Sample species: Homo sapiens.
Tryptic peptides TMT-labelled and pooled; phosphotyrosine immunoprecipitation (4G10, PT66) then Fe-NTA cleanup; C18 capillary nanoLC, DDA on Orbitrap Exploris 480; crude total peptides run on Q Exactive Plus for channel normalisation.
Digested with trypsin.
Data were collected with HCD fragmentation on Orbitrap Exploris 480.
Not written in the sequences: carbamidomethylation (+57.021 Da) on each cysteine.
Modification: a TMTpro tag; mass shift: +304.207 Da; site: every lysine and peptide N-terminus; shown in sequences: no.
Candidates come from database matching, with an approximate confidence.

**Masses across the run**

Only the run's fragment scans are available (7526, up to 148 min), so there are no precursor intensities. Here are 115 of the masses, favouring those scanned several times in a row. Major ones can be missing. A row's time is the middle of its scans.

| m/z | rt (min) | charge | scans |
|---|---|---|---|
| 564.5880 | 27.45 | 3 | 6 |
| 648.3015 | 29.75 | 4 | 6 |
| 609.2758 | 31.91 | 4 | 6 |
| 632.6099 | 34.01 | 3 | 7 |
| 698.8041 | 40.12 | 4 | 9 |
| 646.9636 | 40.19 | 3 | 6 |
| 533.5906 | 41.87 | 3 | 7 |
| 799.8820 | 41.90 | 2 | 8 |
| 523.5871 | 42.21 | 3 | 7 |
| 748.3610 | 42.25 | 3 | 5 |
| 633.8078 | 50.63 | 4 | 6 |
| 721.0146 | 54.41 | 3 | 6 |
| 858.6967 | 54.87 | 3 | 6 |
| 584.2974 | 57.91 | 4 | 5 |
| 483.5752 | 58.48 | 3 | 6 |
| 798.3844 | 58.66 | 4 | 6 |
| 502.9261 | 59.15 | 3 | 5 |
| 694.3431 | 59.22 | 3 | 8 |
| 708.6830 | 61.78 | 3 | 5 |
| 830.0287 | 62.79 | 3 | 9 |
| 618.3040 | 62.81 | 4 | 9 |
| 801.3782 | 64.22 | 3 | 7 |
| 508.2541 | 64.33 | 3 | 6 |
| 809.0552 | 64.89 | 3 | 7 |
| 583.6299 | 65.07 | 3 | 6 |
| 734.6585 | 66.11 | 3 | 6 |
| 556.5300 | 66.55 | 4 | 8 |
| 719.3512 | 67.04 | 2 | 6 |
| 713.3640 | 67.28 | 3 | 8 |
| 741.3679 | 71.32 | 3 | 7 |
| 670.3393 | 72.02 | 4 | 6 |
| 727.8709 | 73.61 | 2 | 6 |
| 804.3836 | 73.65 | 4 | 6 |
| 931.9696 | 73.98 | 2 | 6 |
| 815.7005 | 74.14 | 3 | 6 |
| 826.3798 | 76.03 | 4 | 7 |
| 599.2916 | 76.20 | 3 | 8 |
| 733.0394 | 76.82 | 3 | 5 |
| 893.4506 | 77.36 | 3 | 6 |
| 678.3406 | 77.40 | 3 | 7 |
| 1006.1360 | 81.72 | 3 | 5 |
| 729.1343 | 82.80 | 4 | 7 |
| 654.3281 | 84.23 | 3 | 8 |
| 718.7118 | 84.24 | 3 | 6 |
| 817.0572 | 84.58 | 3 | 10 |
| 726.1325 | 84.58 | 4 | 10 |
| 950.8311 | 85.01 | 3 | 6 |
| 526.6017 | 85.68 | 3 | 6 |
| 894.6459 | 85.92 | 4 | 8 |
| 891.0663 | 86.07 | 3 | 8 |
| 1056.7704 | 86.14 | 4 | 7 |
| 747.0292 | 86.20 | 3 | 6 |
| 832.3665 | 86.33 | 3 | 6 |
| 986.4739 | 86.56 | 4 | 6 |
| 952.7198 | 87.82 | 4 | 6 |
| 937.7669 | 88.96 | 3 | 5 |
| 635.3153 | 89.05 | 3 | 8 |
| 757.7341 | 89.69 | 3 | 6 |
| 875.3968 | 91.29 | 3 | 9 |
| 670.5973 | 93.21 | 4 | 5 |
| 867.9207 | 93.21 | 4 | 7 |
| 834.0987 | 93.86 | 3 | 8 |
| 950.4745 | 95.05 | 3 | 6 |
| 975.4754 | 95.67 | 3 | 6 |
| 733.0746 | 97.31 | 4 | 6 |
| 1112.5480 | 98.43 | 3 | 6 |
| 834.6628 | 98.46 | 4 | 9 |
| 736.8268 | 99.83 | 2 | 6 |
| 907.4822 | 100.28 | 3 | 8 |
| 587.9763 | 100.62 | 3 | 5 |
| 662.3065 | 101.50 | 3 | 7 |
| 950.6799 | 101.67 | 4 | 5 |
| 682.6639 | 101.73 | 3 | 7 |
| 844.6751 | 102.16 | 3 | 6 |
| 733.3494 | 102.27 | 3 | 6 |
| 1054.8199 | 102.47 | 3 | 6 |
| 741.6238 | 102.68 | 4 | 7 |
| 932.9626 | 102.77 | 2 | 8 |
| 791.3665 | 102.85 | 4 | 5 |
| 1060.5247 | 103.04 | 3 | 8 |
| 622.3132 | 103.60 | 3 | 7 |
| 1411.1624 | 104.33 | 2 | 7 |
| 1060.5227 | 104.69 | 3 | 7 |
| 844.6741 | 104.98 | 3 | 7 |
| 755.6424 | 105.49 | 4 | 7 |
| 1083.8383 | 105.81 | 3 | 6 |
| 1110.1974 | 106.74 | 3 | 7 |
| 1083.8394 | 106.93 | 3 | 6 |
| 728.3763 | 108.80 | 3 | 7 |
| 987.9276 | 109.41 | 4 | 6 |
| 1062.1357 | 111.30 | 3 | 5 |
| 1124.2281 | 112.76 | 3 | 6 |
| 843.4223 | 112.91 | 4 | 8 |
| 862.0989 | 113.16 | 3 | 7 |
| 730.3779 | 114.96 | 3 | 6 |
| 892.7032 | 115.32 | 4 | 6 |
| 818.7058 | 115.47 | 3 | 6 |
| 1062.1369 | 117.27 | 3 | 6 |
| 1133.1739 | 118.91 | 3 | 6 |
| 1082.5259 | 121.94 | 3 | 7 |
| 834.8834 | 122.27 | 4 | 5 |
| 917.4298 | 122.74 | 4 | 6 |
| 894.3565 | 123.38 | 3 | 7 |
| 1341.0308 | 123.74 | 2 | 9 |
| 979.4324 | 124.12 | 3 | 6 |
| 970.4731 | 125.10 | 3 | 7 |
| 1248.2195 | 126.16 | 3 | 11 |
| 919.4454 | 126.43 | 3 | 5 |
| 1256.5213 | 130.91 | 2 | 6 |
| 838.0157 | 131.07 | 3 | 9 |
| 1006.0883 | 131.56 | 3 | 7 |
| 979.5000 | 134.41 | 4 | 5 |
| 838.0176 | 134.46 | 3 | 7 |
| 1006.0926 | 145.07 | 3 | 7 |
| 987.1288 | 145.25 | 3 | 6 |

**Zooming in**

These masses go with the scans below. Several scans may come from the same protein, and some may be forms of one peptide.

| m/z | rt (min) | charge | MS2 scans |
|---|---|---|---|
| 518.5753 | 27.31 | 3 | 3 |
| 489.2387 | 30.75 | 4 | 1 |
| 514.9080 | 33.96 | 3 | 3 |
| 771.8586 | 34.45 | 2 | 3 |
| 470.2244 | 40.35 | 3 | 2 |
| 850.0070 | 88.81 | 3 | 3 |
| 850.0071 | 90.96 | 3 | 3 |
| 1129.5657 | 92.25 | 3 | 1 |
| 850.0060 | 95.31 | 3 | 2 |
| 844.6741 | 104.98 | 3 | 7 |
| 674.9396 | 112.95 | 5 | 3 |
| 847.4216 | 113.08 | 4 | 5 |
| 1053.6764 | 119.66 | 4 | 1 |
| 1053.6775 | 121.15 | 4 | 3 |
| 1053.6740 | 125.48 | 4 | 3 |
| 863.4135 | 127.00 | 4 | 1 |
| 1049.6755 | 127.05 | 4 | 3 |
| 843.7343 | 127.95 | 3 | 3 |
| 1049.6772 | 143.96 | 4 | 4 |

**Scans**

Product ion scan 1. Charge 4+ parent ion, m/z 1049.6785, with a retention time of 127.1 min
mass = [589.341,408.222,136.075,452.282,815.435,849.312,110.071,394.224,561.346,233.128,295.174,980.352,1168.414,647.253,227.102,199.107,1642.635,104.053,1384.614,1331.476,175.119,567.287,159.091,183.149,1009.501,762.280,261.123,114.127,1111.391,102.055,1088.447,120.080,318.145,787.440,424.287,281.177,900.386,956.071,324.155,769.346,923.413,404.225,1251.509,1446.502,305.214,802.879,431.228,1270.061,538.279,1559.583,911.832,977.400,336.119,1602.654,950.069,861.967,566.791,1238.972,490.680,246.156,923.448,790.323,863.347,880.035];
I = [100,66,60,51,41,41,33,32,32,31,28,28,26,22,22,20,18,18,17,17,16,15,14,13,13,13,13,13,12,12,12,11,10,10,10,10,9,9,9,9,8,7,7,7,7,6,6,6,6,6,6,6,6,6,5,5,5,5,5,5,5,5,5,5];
Peaks accounted for:
175.119 → y1+
246.156 → y2+
404.225 → y4+
647.253 → y5+
762.280 → y6+
849.312 → y7+
980.352 → y8+
490.680 → y8++
1111.391 → y9+
1168.414 → y10+
1331.476 → y11+
1446.502 → y12+
1559.583 → y13+
452.282 → b1+
589.341 → b2+
295.174 → b2++
815.435 → b4+
408.222 → b4++
538.279 → b6++
566.791 → b7++
802.879 → b11++
1270.061 → b19-H3PO4++
424.287 → a1+
561.346 → a2+
787.440 → a4+
199.107 → internal PE-CO
227.102 → internal PE
233.128 → internal PY-CO
261.123 → internal PY
318.145 → internal PYG
324.155 → internal PEP
336.119 → internal GYD
431.228 → internal PYGL
102.055 → imm E
104.053 → imm M
110.071 → imm H
120.080 → imm F
136.075 → imm Y
305.214 → cleaved tag
Best hit: FHPEPYGLEDDQRS[+79.9663]MGYDDLDYGMMSDY[+79.9663]GTAR
Est. probability: 0.70
Competing matches: FHPEPYGLEDDQRSMGY[+79.9663]DDLDYGMMSDY[+79.9663]GTAR (0.30)
Same sequence; the site is what is uncertain.

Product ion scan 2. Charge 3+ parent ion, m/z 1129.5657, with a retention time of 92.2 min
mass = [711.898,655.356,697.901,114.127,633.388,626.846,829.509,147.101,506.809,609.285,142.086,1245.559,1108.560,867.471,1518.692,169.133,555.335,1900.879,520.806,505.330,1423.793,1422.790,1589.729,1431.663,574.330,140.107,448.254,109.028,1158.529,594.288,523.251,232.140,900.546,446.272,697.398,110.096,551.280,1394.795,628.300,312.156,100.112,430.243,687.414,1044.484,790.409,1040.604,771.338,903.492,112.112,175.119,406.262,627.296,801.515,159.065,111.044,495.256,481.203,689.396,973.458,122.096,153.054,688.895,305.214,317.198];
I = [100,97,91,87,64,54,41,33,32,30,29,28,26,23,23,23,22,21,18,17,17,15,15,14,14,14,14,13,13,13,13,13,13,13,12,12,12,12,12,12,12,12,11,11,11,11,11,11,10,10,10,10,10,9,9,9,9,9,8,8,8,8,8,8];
Peaks accounted for:
175.119 → y1+
232.140 → y2+
446.272 → y4+
574.330 → y5+
687.414 → y6+
1044.484 → y8+
1158.529 → y9+
1245.559 → y10+
1431.663 → y12+
1518.692 → y13+
1589.729 → y14+
1900.879 → y17+
406.262 → b1+
505.330 → b2+
633.388 → b3+
829.509 → b5+
900.546 → b6+
1040.604 → b8-CH4SO+
1422.790 → b12-CH4SO+
801.515 → a5+
312.156 → internal PVD
305.214 → cleaved tag
1423.793 → b12-CH4SO+ isotope
Best hit: TVQPVAM[+15.9949]GPDGLPVDASSVSNNY[+79.9663]IQTLGR
Est. probability: 0.90

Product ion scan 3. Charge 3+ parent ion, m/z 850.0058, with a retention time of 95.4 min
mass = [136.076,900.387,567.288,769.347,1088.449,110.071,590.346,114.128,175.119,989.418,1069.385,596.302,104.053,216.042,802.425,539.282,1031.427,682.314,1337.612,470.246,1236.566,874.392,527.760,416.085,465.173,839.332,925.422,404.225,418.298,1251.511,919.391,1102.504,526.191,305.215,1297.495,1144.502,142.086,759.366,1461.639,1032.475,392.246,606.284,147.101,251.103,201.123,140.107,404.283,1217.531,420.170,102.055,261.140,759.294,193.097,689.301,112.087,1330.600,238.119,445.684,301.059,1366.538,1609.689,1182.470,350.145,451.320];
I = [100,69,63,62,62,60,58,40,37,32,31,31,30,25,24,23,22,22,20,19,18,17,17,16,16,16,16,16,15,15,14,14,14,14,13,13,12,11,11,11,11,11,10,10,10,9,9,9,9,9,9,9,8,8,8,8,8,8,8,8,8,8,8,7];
Peaks accounted for:
175.119 → y1+
404.225 → y4+
567.288 → y5+
682.314 → y6+
769.347 → y7+
900.387 → y8+
1031.427 → y9+
1088.449 → y10+
1251.511 → y11+
1366.538 → y12+
392.246 → b1+
539.282 → b2+
596.302 → b3+
839.332 → b4+
1069.385 → b6+
1182.470 → b7+
1297.495 → b8+
301.059 → internal GY[+79.9663]
416.085 → internal GY[+79.9663]D
104.053 → imm M
112.087 → imm R-NH3
136.076 → imm Y
216.042 → imm Y(ph)
305.215 → cleaved tag
Best hit: SM[+15.9949]GY[+79.9663]DDLDYGMMSDYGTAR
Est. probability: 0.98

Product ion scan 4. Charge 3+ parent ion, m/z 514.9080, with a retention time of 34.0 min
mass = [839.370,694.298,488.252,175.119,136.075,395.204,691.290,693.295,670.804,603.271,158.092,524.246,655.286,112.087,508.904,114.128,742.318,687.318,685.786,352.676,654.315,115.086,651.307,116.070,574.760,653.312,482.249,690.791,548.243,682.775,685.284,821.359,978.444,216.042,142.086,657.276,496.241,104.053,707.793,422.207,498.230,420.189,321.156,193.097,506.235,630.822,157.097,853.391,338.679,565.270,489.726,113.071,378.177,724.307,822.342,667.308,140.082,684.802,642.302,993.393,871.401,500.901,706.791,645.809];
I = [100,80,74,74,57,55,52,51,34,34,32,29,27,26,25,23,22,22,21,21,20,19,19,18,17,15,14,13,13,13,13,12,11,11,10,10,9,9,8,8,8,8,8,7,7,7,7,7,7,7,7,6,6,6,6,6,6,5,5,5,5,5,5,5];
Peaks accounted for:
175.119 → y1+
395.204 → y3+
524.246 → y4+
655.286 → y5+
742.318 → y6+
839.370 → y7+
420.189 → y7++
548.243 → b1+
352.676 → b2++
574.760 → b6++
603.271 → b7++
684.802 → b8++
158.092 → y1-NH3+
321.156 → y2-NH3+
378.177 → y3-NH3+
506.235 → y4-H2O+
724.307 → y6-H2O+
821.359 → y7-H2O+
822.342 → y7-NH3+
978.444 → y8-NH3+
489.726 → y8-NH3++
687.318 → b2-NH3+
871.401 → b4-NH3+
482.249 → precursor-H3PO4+++
508.904 → precursor-H2O+++
104.053 → imm M
112.087 → imm R-NH3
136.075 → imm Y
216.042 → imm Y(ph)
Best hit: Y[+79.9663]RPSMEGYR
Est. probability: 0.99

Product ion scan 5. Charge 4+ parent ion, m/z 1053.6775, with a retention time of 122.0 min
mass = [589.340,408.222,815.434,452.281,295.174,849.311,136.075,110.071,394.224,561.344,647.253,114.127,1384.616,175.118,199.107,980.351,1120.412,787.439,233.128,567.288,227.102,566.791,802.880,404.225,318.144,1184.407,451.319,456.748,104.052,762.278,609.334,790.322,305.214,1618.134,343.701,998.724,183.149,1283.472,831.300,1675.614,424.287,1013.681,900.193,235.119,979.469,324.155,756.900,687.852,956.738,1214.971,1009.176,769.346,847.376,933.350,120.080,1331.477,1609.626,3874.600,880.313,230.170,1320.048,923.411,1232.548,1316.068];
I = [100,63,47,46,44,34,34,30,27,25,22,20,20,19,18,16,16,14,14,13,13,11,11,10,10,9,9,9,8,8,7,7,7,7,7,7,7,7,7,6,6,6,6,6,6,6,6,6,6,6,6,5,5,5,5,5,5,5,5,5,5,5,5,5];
Peaks accounted for:
175.118 → y1+
404.225 → y4+
647.253 → y5+
762.278 → y6+
849.311 → y7+
980.351 → y8+
1331.477 → y11+
452.281 → b1+
589.340 → b2+
295.174 → b2++
343.701 → b3++
815.434 → b4+
408.222 → b4++
456.748 → b5++
566.791 → b7++
687.852 → b9++
802.880 → b11++
831.300 → y7-H2O+
979.469 → b14-H3PO4++
424.287 → a1+
561.344 → a2+
787.439 → a4+
199.107 → internal PE-CO
227.102 → internal PE
235.119 → internal HP
318.144 → internal PYG
324.155 → internal PEP
104.052 → imm M
110.071 → imm H
120.080 → imm F
136.075 → imm Y
305.214 → cleaved tag
567.288 → b7++ isotope
Best hit: FHPEPYGLEDDQRS[+79.9663]M[+15.9949]GYDDLDYGMMSDY[+79.9663]GTAR
Est. probability: 0.30
Competing matches: FHPEPYGLEDDQRSMGYDDLDY[+79.9663]GM[+15.9949]MSDY[+79.9663]GTAR (0.25); FHPEPYGLEDDQRS[+79.9663]MGYDDLDYGM[+15.9949]MSDY[+79.9663]GTAR (0.20); FHPEPYGLEDDQRSMGY[+79.9663]DDLDYGM[+15.9949]MSDY[+79.9663]GTAR (0.20)
Same sequence; the site is what is uncertain.

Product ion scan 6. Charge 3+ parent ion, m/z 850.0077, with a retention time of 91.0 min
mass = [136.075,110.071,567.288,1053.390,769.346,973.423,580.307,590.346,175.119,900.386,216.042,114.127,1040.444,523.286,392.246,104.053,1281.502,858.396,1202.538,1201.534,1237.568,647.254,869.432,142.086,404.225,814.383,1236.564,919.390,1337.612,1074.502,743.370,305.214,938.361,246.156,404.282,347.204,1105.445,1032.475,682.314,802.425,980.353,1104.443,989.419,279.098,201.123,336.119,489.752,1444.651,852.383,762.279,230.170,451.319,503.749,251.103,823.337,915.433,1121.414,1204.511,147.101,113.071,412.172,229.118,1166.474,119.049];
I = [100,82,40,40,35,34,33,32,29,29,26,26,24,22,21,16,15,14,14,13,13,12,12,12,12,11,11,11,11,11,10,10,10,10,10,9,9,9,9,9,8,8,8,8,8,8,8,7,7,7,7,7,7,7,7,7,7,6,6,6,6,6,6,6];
The same precursor as scan 3, but 4 min earlier. A modification may sit on another residue here, which would move the fragments between the two sites. Recurring here: scan 3's b1+, y1+, y4+, y5+, y6+, y7+ and y8+.
Peaks accounted for:
175.119 → y1+
246.156 → y2+
347.204 → y3+
404.225 → y4+
567.288 → y5+
682.314 → y6+
769.346 → y7+
900.386 → y8+
1104.443 → y10+
392.246 → b1+
523.286 → b2+
580.307 → b3+
823.337 → b4+
938.361 → b5+
1053.390 → b6+
1166.474 → b7+
1281.502 → b8+
1040.444 → y10-CH4SO+
201.123 → internal DL-CO
229.118 → internal DL
251.103 → internal DY-CO
279.098 → internal DY
336.119 → internal DYG
104.053 → imm M
136.075 → imm Y
216.042 → imm Y(ph)
305.214 → cleaved tag
1105.445 → y10+ isotope
Best hit: SMGY[+79.9663]DDLDYGM[+15.9949]MSDYGTAR
Est. probability: 0.95

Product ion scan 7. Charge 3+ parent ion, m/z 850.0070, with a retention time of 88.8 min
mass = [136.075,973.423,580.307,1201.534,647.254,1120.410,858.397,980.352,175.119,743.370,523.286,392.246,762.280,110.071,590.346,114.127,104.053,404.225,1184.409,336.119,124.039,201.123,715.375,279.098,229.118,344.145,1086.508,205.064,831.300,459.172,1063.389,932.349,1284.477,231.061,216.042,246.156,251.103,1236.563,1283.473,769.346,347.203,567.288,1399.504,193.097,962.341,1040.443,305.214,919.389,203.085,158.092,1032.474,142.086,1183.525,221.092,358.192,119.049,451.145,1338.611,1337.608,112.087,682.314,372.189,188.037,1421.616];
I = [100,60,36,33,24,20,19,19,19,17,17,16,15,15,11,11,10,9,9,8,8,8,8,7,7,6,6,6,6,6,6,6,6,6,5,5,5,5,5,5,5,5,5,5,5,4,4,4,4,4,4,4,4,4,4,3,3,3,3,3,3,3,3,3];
The same precursor as scan 6, but 2 min earlier. A modification may sit on another residue here, which would move the fragments between the two sites. Shared peaks include that scan's b1+, b2+, b3+, y1+, y2+, y3+ and y4+.
Peaks accounted for:
175.119 → y1+
246.156 → y2+
347.203 → y3+
404.225 → y4+
647.254 → y5+
762.280 → y6+
980.352 → y8+
1184.409 → y10+
392.246 → b1+
523.286 → b2+
580.307 → b3+
743.370 → b4+
858.397 → b5+
973.423 → b6+
1086.508 → b7+
1201.534 → b8+
1421.616 → b10+
158.092 → y1-NH3+
831.300 → y7-H2O+
962.341 → y8-H2O+
1063.389 → y9-CH4SO+
1120.410 → y10-CH4SO+
1283.473 → y11-CH4SO+
1183.525 → b8-H2O+
715.375 → a4+
193.097 → internal GY-CO
201.123 → internal DL-CO
205.064 → internal GM[+15.9949]
221.092 → internal GY
229.118 → internal DL
231.061 → internal DD
251.103 → internal YD-CO
279.098 → internal YD
336.119 → internal GYD
344.145 → internal DDL
451.145 → internal GYDD
459.172 → internal DDLD
104.053 → imm M
112.087 → imm R-NH3
136.075 → imm Y
216.042 → imm Y(ph)
305.214 → cleaved tag
1284.477 → y11-CH4SO+ isotope
Best hit: SMGYDDLDYGM[+15.9949]MSDY[+79.9663]GTAR
Est. probability: 0.98

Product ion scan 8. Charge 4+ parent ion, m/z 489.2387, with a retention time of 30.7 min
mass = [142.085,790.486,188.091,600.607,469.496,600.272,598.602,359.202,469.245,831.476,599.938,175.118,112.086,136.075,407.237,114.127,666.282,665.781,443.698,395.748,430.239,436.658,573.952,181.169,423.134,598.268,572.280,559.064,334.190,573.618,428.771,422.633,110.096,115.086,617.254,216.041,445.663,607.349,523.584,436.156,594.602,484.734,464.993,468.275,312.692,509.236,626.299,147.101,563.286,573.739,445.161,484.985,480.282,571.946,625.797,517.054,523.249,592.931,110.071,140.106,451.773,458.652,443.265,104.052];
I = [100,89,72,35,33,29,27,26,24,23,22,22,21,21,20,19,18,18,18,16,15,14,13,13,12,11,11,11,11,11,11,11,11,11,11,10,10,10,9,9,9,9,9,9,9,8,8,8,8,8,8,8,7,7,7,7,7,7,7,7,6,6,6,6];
Peaks accounted for:
175.118 → y1+
359.202 → y3+
430.239 → y4+
443.698 → y7++
573.739 → y9++
617.254 → y10++
665.781 → y11++
468.275 → b1+
312.692 → b2++
563.286 → b7++
607.349 → b2-NH3+
484.734 → precursor-H2O++++
484.985 → precursor-NH3++++
104.052 → imm M
112.086 → imm R-NH3
136.075 → imm Y
216.041 → imm Y(ph)
666.282 → y11++ isotope
Best hit: YRPSMEGY[+79.9663]RAPSR
Est. probability: 0.99

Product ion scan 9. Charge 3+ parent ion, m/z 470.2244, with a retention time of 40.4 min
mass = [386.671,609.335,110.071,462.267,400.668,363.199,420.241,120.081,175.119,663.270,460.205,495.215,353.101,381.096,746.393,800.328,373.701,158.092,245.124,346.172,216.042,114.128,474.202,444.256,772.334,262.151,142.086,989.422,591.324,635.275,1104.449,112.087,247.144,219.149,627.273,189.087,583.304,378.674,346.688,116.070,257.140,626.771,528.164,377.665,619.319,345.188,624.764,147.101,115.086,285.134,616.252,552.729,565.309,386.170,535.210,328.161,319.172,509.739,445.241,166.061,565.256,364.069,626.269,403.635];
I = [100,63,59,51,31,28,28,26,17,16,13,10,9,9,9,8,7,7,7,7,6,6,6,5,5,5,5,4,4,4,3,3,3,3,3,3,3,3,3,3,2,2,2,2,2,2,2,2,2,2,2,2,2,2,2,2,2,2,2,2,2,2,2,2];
Peaks accounted for:
175.119 → y1+
262.151 → y2+
363.199 → y3+
462.267 → y4+
609.335 → y5+
746.393 → y6+
373.701 → y6++
989.422 → y7+
495.215 → y7++
420.241 → b1+
663.270 → b2+
800.328 → b3+
400.668 → b3++
474.202 → b4++
158.092 → y1-NH3+
245.124 → y2-NH3+
345.188 → y3-H2O+
346.172 → y3-NH3+
444.256 → y4-H2O+
445.241 → y4-NH3+
591.324 → y5-H2O+
565.256 → b6-H2O++
635.275 → a2+
772.334 → a3+
189.087 → internal TS
219.149 → internal FV-CO
247.144 → internal FV
257.140 → internal HF-CO
285.134 → internal HF
353.101 → internal Y[+79.9663]H-CO
381.096 → internal Y[+79.9663]H
528.164 → internal Y[+79.9663]HF
110.071 → imm H
112.087 → imm R-NH3
120.081 → imm F
216.042 → imm Y(ph)
Best hit: DY[+79.9663]HFVTSR
Est. probability: 0.99

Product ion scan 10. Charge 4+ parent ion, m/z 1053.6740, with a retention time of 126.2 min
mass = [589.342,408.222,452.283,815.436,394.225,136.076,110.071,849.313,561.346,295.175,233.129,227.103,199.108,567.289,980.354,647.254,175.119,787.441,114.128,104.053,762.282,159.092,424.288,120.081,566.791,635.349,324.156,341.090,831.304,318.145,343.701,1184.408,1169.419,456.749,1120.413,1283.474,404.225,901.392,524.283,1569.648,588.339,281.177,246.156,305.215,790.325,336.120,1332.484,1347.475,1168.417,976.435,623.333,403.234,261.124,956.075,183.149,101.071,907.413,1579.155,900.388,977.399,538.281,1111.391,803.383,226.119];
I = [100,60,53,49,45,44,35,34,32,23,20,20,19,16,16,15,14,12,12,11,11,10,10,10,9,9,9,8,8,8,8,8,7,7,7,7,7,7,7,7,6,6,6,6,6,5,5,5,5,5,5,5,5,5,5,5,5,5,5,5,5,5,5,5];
Compared with scan 6, this peptide measures about 1663.67 Da heavier. The peaks in common include that scan's y1+, y2+ and y4+.
Peaks accounted for:
175.119 → y1+
246.156 → y2+
404.225 → y4+
647.254 → y5+
762.282 → y6+
849.313 → y7+
980.354 → y8+
1184.408 → y10+
1347.475 → y11+
452.283 → b1+
589.342 → b2+
295.175 → b2++
343.701 → b3++
815.436 → b4+
408.222 → b4++
456.749 → b5++
538.281 → b6++
566.791 → b7++
623.333 → b8++
831.304 → y7-H2O+
1120.413 → y10-CH4SO+
1283.474 → y11-CH4SO+
424.288 → a1+
561.346 → a2+
787.441 → a4+
199.108 → internal PE-CO
227.103 → internal PE
233.129 → internal PY-CO
261.124 → internal PY
318.145 → internal PYG
324.156 → internal PEP
336.120 → internal DYG
101.071 → imm Q
104.053 → imm M
110.071 → imm H
120.081 → imm F
136.076 → imm Y
305.215 → cleaved tag
Best hit: FHPEPYGLEDDQRSMGY[+79.9663]DDLDYGM[+15.9949]MSDY[+79.9663]GTAR
Est. probability: 0.75
Competing matches: FHPEPYGLEDDQRS[+79.9663]MGYDDLDYGM[+15.9949]MSDY[+79.9663]GTAR (0.10); FHPEPYGLEDDQRS[+79.9663]M[+15.9949]GYDDLDYGMMSDY[+79.9663]GTAR (0.05); FHPEPYGLEDDQRSMGYDDLDY[+79.9663]GM[+15.9949]MSDY[+79.9663]GTAR (0.05)
Same sequence; the site is what is uncertain.

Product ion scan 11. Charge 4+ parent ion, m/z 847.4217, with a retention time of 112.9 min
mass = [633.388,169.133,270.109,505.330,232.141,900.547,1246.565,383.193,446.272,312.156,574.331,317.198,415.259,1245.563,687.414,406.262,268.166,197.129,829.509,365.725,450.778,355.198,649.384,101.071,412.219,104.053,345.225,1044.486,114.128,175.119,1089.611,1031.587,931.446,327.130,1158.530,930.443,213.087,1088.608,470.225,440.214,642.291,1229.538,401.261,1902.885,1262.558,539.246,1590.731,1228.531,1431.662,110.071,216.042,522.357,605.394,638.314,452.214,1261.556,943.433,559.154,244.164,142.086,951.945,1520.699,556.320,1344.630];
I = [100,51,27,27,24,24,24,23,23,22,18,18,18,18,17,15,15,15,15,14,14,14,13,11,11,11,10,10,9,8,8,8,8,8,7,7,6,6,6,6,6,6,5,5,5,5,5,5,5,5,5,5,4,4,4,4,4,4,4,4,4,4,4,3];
Peaks accounted for:
175.119 → y1+
232.141 → y2+
345.225 → y3+
446.272 → y4+
574.331 → y5+
687.414 → y6+
930.443 → y7+
1044.486 → y8+
1158.530 → y9+
1245.563 → y10+
1344.630 → y11+
1431.662 → y12+
406.262 → b1+
505.330 → b2+
633.388 → b3+
829.509 → b5+
900.547 → b6+
556.320 → y5-H2O+
1228.531 → y10-NH3+
605.394 → a3+
169.133 → internal PV-CO
197.129 → internal PV
213.087 → internal PD
268.166 → internal PVA
270.109 → internal GPD
312.156 → internal PVD
327.130 → internal GPDG
383.193 → internal PDGL
470.225 → internal PVDAS
559.154 → internal SNNY[+79.9663]
101.071 → imm Q
104.053 → imm M
216.042 → imm Y(ph)
1229.538 → y10-NH3+ isotope
1246.565 → y10+ isotope
Best hit: TVQPVAM[+15.9949]GPDGLPVDASSVSNNY[+79.9663]IQTLGR
Est. probability: 0.45
Competing matches: TVQPVAMGP[+15.9949]DGLPVDASSVSNNY[+79.9663]IQTLGR (0.25); TVQPVAMGPDGLP[+15.9949]VDASSVSNNY[+79.9663]IQTLGR (0.25)
Same sequence; the site is what is uncertain.

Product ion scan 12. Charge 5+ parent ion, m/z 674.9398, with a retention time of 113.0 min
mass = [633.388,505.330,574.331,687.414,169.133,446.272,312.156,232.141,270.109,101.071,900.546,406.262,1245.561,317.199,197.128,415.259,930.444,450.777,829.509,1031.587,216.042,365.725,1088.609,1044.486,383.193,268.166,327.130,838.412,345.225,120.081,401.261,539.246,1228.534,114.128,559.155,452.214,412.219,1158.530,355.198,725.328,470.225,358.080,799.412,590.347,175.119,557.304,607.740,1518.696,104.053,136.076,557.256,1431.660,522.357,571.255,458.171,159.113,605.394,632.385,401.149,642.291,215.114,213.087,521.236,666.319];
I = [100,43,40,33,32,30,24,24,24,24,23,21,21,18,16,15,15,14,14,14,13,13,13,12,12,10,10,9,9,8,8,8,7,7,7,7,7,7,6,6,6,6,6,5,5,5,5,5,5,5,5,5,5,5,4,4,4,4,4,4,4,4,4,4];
Against scan 2, this peptide measures about 16.01 Da lighter. Recurring here: scan 2's y4+, y5+, y6+, y8+, y9+, y10+, y12+ and y13+.
Peaks accounted for:
175.119 → y1+
232.141 → y2+
345.225 → y3+
446.272 → y4+
574.331 → y5+
687.414 → y6+
930.444 → y7+
1044.486 → y8+
1158.530 → y9+
1245.561 → y10+
1431.660 → y12+
1518.696 → y13+
406.262 → b1+
505.330 → b2+
633.388 → b3+
829.509 → b5+
900.546 → b6+
1031.587 → b7+
1088.609 → b8+
215.114 → y2-NH3+
557.304 → y5-NH3+
571.255 → y9-NH3++
1228.534 → y10-NH3+
605.394 → a3+
169.133 → internal PV-CO
197.128 → internal PV
213.087 → internal PD
268.166 → internal PVA
270.109 → internal GPD
312.156 → internal PVD
327.130 → internal GPDG
358.080 → internal NY[+79.9663]
383.193 → internal PDGL
401.149 → internal MGPD
470.225 → internal PVDAS
557.256 → internal PVDASS
559.155 → internal SNNY[+79.9663]
101.071 → imm Q
104.053 → imm M
136.076 → imm Y
216.042 → imm Y(ph)
Best hit: TVQPVAMGPDGLPVDASSVSNNY[+79.9663]IQTLGR
Est. probability: 0.99

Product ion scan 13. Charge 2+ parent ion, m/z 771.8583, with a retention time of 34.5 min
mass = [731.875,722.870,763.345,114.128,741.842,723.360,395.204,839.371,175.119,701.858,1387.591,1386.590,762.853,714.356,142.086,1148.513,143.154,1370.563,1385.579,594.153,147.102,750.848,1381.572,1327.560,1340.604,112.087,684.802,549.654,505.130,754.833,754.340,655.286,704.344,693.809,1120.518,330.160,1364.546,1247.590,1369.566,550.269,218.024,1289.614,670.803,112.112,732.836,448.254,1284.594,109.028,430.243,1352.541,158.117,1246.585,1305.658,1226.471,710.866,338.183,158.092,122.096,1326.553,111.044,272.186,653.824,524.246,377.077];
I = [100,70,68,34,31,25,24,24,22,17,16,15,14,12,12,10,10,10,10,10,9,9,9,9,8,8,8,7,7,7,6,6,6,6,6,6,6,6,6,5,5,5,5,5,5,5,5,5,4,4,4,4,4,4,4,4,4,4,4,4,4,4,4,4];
The same neutral mass as scan 4, at another charge and at about the same time. Shared peaks include that scan's b8++, y1+, y3+, y4+, y5+ and y7+.
Peaks accounted for:
175.119 → y1+
338.183 → y2+
395.204 → y3+
524.246 → y4+
655.286 → y5+
839.371 → y7+
704.344 → b2+
1148.513 → b6+
684.802 → b8++
158.092 → y1-NH3+
1120.518 → a6+
722.870 → precursor-H3PO4++
762.853 → precursor-H2O++
763.345 → precursor-NH3++
112.087 → imm R-NH3
Best hit: Y[+79.9663]RPSMEGYR
Est. probability: 0.99

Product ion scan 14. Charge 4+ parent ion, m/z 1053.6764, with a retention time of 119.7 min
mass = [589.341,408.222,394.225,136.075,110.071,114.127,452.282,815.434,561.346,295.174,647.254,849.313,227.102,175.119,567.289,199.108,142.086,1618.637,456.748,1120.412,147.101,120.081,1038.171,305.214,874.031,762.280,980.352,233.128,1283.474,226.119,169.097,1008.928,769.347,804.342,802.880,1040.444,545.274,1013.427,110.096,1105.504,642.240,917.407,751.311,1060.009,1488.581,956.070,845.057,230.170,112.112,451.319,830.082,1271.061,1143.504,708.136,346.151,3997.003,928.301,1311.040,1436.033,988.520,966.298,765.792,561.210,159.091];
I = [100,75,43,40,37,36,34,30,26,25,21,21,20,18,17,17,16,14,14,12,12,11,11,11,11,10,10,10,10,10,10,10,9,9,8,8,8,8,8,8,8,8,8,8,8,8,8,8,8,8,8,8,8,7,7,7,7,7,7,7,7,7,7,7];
Relative to scan 7, the neutral mass is about 1663.68 Da heavier. The peaks in common include scan 7's y1+, y5+, y6+ and y8+.
Peaks accounted for:
175.119 → y1+
647.254 → y5+
762.280 → y6+
849.313 → y7+
980.352 → y8+
452.282 → b1+
589.341 → b2+
295.174 → b2++
815.434 → b4+
408.222 → b4++
456.748 → b5++
802.880 → b11++
561.346 → a2+
199.108 → internal PE-CO
227.102 → internal PE
110.071 → imm H
120.081 → imm F
136.075 → imm Y
305.214 → cleaved tag
Best hit: FHPEPYGLEDDQRSM[+15.9949]GYDDLDY[+79.9663]GMMSDY[+79.9663]GTAR
Est. probability: 0.55
Competing matches: FHPEPYGLEDDQRSM[+15.9949]GY[+79.9663]DDLDYGMMSDY[+79.9663]GTAR (0.30); another sequence or form (0.15)
Same sequence; the site is what is uncertain.

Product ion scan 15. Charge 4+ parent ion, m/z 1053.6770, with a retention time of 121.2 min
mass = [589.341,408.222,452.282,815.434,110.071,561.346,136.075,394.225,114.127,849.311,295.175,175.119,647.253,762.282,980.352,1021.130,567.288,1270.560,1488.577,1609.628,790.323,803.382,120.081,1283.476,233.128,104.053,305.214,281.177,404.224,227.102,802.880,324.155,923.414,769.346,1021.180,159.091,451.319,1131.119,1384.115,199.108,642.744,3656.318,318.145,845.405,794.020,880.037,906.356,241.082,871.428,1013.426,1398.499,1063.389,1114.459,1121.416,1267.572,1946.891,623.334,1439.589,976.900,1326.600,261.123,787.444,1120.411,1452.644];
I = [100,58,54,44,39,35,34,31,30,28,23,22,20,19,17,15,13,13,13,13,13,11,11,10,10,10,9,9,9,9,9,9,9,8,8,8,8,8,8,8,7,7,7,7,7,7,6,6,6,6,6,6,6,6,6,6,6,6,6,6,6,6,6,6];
Peaks accounted for:
175.119 → y1+
404.224 → y4+
647.253 → y5+
762.282 → y6+
849.311 → y7+
980.352 → y8+
452.282 → b1+
589.341 → b2+
295.175 → b2++
815.434 → b4+
408.222 → b4++
623.334 → b8++
802.880 → b11++
1063.389 → y9-CH4SO+
1120.411 → y10-CH4SO+
1283.476 → y11-CH4SO+
1398.499 → y12-CH4SO+
1326.600 → b20-H3PO4++
1384.115 → b21-H3PO4++
561.346 → a2+
787.444 → a4+
199.108 → internal PE-CO
227.102 → internal PE
233.128 → internal PY-CO
261.123 → internal PY
318.145 → internal PYG
324.155 → internal PEP
104.053 → imm M
110.071 → imm H
120.081 → imm F
136.075 → imm Y
305.214 → cleaved tag
803.382 → b11++ isotope
1121.416 → y10-CH4SO+ isotope
Best hit: FHPEPYGLEDDQRS[+79.9663]MGYDDLDYGM[+15.9949]MSDY[+79.9663]GTAR
Est. probability: 0.50
Competing matches: FHPEPYGLEDDQRSM[+15.9949]GYDDLDY[+79.9663]GMMSDY[+79.9663]GTAR (0.25); FHPEPYGLEDDQRSM[+15.9949]GY[+79.9663]DDLDYGMMSDY[+79.9663]GTAR (0.15)
Same sequence; the site is what is uncertain.

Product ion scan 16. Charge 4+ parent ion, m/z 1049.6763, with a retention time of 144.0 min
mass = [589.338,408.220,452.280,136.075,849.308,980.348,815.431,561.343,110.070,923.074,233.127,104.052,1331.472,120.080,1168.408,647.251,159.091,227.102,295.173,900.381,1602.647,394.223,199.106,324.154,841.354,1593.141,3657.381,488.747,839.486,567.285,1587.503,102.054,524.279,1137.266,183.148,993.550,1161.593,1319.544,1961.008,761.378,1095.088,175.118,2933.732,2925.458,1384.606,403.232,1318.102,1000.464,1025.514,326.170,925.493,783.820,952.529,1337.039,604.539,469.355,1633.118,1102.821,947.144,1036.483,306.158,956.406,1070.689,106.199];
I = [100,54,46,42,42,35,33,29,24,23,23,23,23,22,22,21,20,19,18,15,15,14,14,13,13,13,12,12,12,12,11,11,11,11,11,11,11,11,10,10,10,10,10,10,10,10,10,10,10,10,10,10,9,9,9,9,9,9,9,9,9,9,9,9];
Compared with scan 7, this peptide measures about 1647.68 Da heavier. Recurring here: scan 7's y1+, y5+ and y8+.
Peaks accounted for:
175.118 → y1+
647.251 → y5+
849.308 → y7+
980.348 → y8+
1168.408 → y10+
1331.472 → y11+
452.280 → b1+
589.338 → b2+
295.173 → b2++
815.431 → b4+
408.220 → b4++
841.354 → b18+++
561.343 → a2+
199.106 → internal PE-CO
227.102 → internal PE
324.154 → internal PEP
102.054 → imm E
104.052 → imm M
110.070 → imm H
120.080 → imm F
136.075 → imm Y
Best hit: FHPEPYGLEDDQRSMGY[+79.9663]DDLDYGMMSDY[+79.9663]GTAR
Est. probability: 0.50
Competing matches: FHPEPY[+79.9663]GLEDDQRSMGYDDLDYGMMSDY[+79.9663]GTAR (0.35); another sequence or form (0.15)
Same sequence; the site is what is uncertain.

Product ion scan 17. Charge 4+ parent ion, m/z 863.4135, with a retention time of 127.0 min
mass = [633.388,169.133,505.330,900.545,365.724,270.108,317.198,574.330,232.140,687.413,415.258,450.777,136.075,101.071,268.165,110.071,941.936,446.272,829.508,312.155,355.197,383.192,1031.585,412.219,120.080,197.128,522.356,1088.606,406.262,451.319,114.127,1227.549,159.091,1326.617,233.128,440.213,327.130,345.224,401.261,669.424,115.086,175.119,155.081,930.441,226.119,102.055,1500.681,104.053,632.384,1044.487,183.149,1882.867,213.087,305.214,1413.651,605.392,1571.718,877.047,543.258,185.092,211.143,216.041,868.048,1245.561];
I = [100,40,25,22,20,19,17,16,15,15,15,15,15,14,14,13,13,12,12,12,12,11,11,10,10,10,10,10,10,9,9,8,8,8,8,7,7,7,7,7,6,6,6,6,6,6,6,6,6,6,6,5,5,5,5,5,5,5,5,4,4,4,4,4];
Relative to scan 12, the neutral mass is about 79.96 Da heavier. Shared peaks include that scan's y1+, y2+, y3+, y4+, y5+, y6+, y7+ and y8+.
Peaks accounted for:
175.119 → y1+
232.140 → y2+
345.224 → y3+
446.272 → y4+
574.330 → y5+
687.413 → y6+
930.441 → y7+
1044.487 → y8+
406.262 → b1+
505.330 → b2+
633.388 → b3+
829.508 → b5+
900.545 → b6+
1031.585 → b7+
1088.606 → b8+
1227.549 → y10-H3PO4+
1326.617 → y11-H3PO4+
1413.651 → y12-H3PO4+
1500.681 → y13-H3PO4+
1571.718 → y14-H3PO4+
1882.867 → y17-H3PO4+
941.936 → y17-H3PO4++
605.392 → a3+
155.081 → internal GP
169.133 → internal PV-CO
183.149 → internal LP-CO
185.092 → internal PD-CO
197.128 → internal PV
211.143 → internal LP
213.087 → internal PD
226.119 → internal QP
268.165 → internal PVA
270.108 → internal GPD
312.155 → internal PVD
327.130 → internal GPDG
383.192 → internal PDGL
101.071 → imm Q
104.053 → imm M
136.075 → imm Y
216.041 → imm Y(ph)
305.214 → cleaved tag
Best hit: TVQPVAMGPDGLPVDASSVS[+79.9663]NNY[+79.9663]IQTLGR
Est. probability: 0.95

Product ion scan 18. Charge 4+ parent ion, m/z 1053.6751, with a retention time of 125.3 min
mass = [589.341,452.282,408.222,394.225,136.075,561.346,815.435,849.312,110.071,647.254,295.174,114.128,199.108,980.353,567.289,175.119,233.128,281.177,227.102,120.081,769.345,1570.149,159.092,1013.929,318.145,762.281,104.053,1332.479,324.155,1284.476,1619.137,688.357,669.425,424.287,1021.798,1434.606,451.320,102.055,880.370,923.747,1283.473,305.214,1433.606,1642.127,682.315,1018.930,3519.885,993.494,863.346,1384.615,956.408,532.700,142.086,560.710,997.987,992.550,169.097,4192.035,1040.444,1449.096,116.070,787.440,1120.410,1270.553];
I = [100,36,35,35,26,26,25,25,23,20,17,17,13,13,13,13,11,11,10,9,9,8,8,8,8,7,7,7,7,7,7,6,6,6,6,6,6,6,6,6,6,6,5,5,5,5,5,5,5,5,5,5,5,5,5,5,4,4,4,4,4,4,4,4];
Peaks accounted for:
175.119 → y1+
647.254 → y5+
762.281 → y6+
849.312 → y7+
980.353 → y8+
452.282 → b1+
589.341 → b2+
295.174 → b2++
815.435 → b4+
408.222 → b4++
424.287 → a1+
561.346 → a2+
787.440 → a4+
199.108 → internal PE-CO
227.102 → internal PE
318.145 → internal PYG
324.155 → internal PEP
102.055 → imm E
104.053 → imm M
110.071 → imm H
120.081 → imm F
136.075 → imm Y
305.214 → cleaved tag
Best hit: FHPEPYGLEDDQRSM[+15.9949]GYDDLDY[+79.9663]GMMSDY[+79.9663]GTAR
Est. probability: 0.40
Competing matches: FHPEPYGLEDDQRSM[+15.9949]GY[+79.9663]DDLDYGMMSDY[+79.9663]GTAR (0.20); FHPEPY[+79.9663]GLEDDQRSM[+15.9949]GYDDLDYGMMSDY[+79.9663]GTAR (0.15); FHPEPY[+79.9663]GLEDDQRSMGYDDLDYGM[+15.9949]MSDY[+79.9663]GTAR (0.10); another sequence or form (0.15)
Same sequence; the site is what is uncertain.

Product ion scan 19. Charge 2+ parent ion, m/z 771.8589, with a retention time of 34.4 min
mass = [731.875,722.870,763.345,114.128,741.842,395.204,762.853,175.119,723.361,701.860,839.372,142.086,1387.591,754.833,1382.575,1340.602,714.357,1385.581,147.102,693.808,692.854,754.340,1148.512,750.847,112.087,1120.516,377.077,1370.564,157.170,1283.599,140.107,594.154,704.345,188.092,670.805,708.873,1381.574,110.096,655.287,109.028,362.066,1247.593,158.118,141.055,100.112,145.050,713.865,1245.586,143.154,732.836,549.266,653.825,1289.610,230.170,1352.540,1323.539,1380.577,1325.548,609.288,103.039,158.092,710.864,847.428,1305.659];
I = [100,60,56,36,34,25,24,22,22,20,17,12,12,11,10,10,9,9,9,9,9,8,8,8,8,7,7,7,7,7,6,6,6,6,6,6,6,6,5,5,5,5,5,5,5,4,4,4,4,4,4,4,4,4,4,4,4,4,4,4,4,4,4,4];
Same neutral mass as scan 4, at another charge and at about the same time. Shared peaks include scan 4's y1+, y3+, y5+ and y7+.
Peaks accounted for:
175.119 → y1+
395.204 → y3+
655.287 → y5+
839.372 → y7+
704.345 → b2+
1148.512 → b6+
158.092 → y1-NH3+
1120.516 → a6+
722.870 → precursor-H3PO4++
762.853 → precursor-H2O++
763.345 → precursor-NH3++
112.087 → imm R-NH3
Best hit: Y[+79.9663]RPSMEGYR
Est. probability: 0.99

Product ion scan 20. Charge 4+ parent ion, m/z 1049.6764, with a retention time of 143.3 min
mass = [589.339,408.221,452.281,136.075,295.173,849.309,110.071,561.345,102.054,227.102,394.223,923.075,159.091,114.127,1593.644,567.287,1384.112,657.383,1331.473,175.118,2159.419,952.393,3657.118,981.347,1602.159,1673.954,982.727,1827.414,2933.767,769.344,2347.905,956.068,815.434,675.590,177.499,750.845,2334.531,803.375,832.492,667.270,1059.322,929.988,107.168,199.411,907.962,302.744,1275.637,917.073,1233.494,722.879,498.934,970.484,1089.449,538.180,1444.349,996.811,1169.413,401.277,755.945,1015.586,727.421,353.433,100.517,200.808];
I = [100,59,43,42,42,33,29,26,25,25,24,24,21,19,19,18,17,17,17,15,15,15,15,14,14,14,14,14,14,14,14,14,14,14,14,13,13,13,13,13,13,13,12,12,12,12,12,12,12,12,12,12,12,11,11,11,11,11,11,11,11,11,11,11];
Peaks accounted for:
175.118 → y1+
567.287 → y5+
769.344 → y7+
1331.473 → y11+
452.281 → b1+
589.339 → b2+
295.173 → b2++
815.434 → b4+
408.221 → b4++
561.345 → a2+
102.054 → imm E
110.071 → imm H
136.075 → imm Y
Best hit: FHPEPYGLEDDQRSMGY[+79.9663]DDLDY[+79.9663]GMMSDYGTAR
Est. probability: 0.30
Competing matches: FHPEPY[+79.9663]GLEDDQRSMGYDDLDY[+79.9663]GMMSDYGTAR (0.20); FHPEPYGLEDDQRS[+79.9663]MGYDDLDY[+79.9663]GMMSDYGTAR (0.05); another sequence or form (0.45)
Same sequence; the site is what is uncertain.

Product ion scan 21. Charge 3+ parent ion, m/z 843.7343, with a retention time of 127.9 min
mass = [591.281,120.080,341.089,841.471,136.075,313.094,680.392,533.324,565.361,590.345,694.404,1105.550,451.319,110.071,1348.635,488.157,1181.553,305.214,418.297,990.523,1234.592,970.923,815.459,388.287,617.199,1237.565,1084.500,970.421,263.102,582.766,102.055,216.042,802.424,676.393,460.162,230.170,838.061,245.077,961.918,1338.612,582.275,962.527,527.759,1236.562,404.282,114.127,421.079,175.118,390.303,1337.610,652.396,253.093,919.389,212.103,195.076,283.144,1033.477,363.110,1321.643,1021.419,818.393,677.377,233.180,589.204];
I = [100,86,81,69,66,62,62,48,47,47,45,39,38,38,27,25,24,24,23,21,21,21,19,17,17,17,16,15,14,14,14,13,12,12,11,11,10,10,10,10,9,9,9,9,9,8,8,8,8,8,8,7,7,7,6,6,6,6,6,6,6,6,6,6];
Peaks accounted for:
451.319 → y1+
565.361 → y2+
694.404 → y3+
841.471 → y4+
1084.500 → y5+
1181.553 → y6+
591.281 → y6++
418.297 → b1+
533.324 → b2+
680.392 → b3+
990.523 → b5+
1105.550 → b6+
1234.592 → b7+
1348.635 → b8+
676.393 → y3-H2O+
677.377 → y3-NH3+
582.275 → y6-H2O++
582.766 → y6-NH3++
390.303 → a1+
652.396 → a3+
962.527 → a5+
838.061 → precursor-NH3+++
212.103 → internal NP
245.077 → internal DE
263.102 → internal DF
313.094 → internal PY[+79.9663]-CO
341.089 → internal PY[+79.9663]
488.157 → internal PY[+79.9663]F
617.199 → internal PY[+79.9663]FE
102.055 → imm E
120.080 → imm F
136.075 → imm Y
216.042 → imm Y(ph)
305.214 → cleaved tag
Best hit: IDFYFDENPY[+79.9663]FENK
Est. probability: 0.99

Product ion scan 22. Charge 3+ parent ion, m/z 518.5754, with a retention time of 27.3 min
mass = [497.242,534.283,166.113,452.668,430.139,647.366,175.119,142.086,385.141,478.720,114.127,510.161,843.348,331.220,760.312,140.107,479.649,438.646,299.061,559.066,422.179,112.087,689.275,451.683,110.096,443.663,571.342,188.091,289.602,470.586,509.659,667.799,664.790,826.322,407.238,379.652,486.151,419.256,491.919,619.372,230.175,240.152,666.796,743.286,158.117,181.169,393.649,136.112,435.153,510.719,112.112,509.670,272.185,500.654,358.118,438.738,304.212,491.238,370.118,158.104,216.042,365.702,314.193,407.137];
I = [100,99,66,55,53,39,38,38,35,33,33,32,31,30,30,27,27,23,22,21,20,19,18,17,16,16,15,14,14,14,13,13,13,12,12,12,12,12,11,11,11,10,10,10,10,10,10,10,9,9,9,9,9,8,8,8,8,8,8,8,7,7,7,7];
Peaks accounted for:
175.119 → y1+
331.220 → y2+
166.113 → y2++
689.275 → y4+
760.312 → y5+
510.719 → y7++
419.256 → b2+
534.283 → b3+
647.366 → b4+
314.193 → y2-NH3+
743.286 → y5-NH3+
843.348 → y6-CH4SO+
478.720 → y7-CH4SO++
619.372 → a4+
497.242 → precursor-CH4SO+++
112.087 → imm R-NH3
216.042 → imm Y(ph)
Best hit: GGDLM[+15.9949]AY[+79.9663]DRR
Est. probability: 0.99

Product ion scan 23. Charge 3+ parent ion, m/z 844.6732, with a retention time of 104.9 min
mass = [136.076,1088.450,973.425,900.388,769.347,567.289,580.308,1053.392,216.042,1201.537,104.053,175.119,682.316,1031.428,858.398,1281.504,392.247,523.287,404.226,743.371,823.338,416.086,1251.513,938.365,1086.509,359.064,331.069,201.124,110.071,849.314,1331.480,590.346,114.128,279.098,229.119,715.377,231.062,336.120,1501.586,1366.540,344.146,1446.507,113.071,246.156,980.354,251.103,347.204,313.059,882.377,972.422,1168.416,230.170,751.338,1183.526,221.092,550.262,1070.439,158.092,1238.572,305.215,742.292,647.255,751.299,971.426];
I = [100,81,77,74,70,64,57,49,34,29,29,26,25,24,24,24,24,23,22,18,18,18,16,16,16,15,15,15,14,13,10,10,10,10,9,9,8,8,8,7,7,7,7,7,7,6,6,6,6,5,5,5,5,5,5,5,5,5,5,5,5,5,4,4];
Compared with scan 3, the neutral mass is about 16.00 Da lighter. Recurring here: scan 3's y1+, y4+, y5+, y6+, y7+, y8+, y9+ and y10+. Shifted by that mass: scan 3's b2+ to 523.287, b3+ to 580.308.
Peaks accounted for:
175.119 → y1+
246.156 → y2+
347.204 → y3+
404.226 → y4+
567.289 → y5+
682.316 → y6+
769.347 → y7+
900.388 → y8+
1031.428 → y9+
1088.450 → y10+
1331.480 → y11+
1446.507 → y12+
392.247 → b1+
523.287 → b2+
580.308 → b3+
743.371 → b4+
858.398 → b5+
973.425 → b6+
1086.509 → b7+
1201.537 → b8+
1501.586 → b10+
158.092 → y1-NH3+
550.262 → y5-NH3+
751.338 → y7-H2O+
882.377 → y8-H2O+
1070.439 → y10-H2O+
1183.526 → b8-H2O+
715.377 → a4+
201.124 → internal DL-CO
221.092 → internal GY
229.119 → internal DL
231.062 → internal DD
251.103 → internal YD-CO
279.098 → internal YD
331.069 → internal DY[+79.9663]-CO
336.120 → internal GYD
344.146 → internal DDL
359.064 → internal DY[+79.9663]
416.086 → internal DY[+79.9663]G
104.053 → imm M
136.076 → imm Y
216.042 → imm Y(ph)
305.215 → cleaved tag
Best hit: SMGYDDLDY[+79.9663]GMMSDYGTAR
Est. probability: 0.95

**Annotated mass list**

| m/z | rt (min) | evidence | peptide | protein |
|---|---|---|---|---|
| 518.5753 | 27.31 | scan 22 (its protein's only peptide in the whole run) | GGDLM[+15.9949]AY[+79.9663]DRR | HNRNPK (rests on one peptide) |
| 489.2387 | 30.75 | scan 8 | YRPSMEGY[+79.9663]RAPSR | CTNND1 |
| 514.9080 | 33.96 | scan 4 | Y[+79.9663]RPSMEGYR | CTNND1 |
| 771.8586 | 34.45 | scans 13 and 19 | Y[+79.9663]RPSMEGYR | CTNND1 |
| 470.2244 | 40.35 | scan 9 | DY[+79.9663]HFVTSR | DLG1 |
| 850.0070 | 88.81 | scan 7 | SMGYDDLDYGM[+15.9949]MSDY[+79.9663]GTAR | CTNND1 |
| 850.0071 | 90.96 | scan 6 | SMGY[+79.9663]DDLDYGM[+15.9949]MSDYGTAR | CTNND1 |
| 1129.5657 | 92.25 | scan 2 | TVQPVAM[+15.9949]GPDGLPVDASSVSNNY[+79.9663]IQTLGR | CTNND1 |
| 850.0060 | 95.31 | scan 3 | SM[+15.9949]GY[+79.9663]DDLDYGMMSDYGTAR | CTNND1 |
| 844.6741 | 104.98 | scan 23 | SMGYDDLDY[+79.9663]GMMSDYGTAR | CTNND1 |
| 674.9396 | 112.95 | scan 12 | TVQPVAMGPDGLPVDASSVSNNY[+79.9663]IQTLGR | CTNND1 |
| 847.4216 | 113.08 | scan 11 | TVQPVAM[+15.9949]GPDGLPVDASSVSNNY[+79.9663]IQTLGR (site uncertain) | CTNND1 |
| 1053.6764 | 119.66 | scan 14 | FHPEPYGLEDDQRSM[+15.9949]GYDDLDY[+79.9663]GMMSDY[+79.9663]GTAR (site uncertain) | CTNND1 |
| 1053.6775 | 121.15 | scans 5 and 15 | FHPEPYGLEDDQRS[+79.9663]MGYDDLDYGM[+15.9949]MSDY[+79.9663]GTAR (site uncertain) | CTNND1 |
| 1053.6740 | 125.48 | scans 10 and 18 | FHPEPYGLEDDQRSMGY[+79.9663]DDLDYGM[+15.9949]MSDY[+79.9663]GTAR (site uncertain) | CTNND1 |
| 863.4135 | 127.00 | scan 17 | TVQPVAMGPDGLPVDASSVS[+79.9663]NNY[+79.9663]IQTLGR | CTNND1 |
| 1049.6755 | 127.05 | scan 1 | FHPEPYGLEDDQRS[+79.9663]MGYDDLDYGMMSDY[+79.9663]GTAR (site uncertain) | CTNND1 |
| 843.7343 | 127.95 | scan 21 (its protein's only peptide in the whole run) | IDFYFDENPY[+79.9663]FENK | SET (or a close relative) (rests on one peptide) |
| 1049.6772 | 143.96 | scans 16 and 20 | FHPEPYGLEDDQRSMGY[+79.9663]DDLDYGMMSDY[+79.9663]GTAR (site uncertain) | CTNND1 |

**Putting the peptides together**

- Scans 1, 2, 3, 4, 5, 6, 7, 8, 10, 11, 12, 13, 14, 15, 16, 17, 18, 19 and 23: 5 peptides of Catenin delta-1 (CTNND1, O60716). These scans cover residues 152-180, 241-253 and 275-306 of its 968 residues. Scan 20 may belong here too.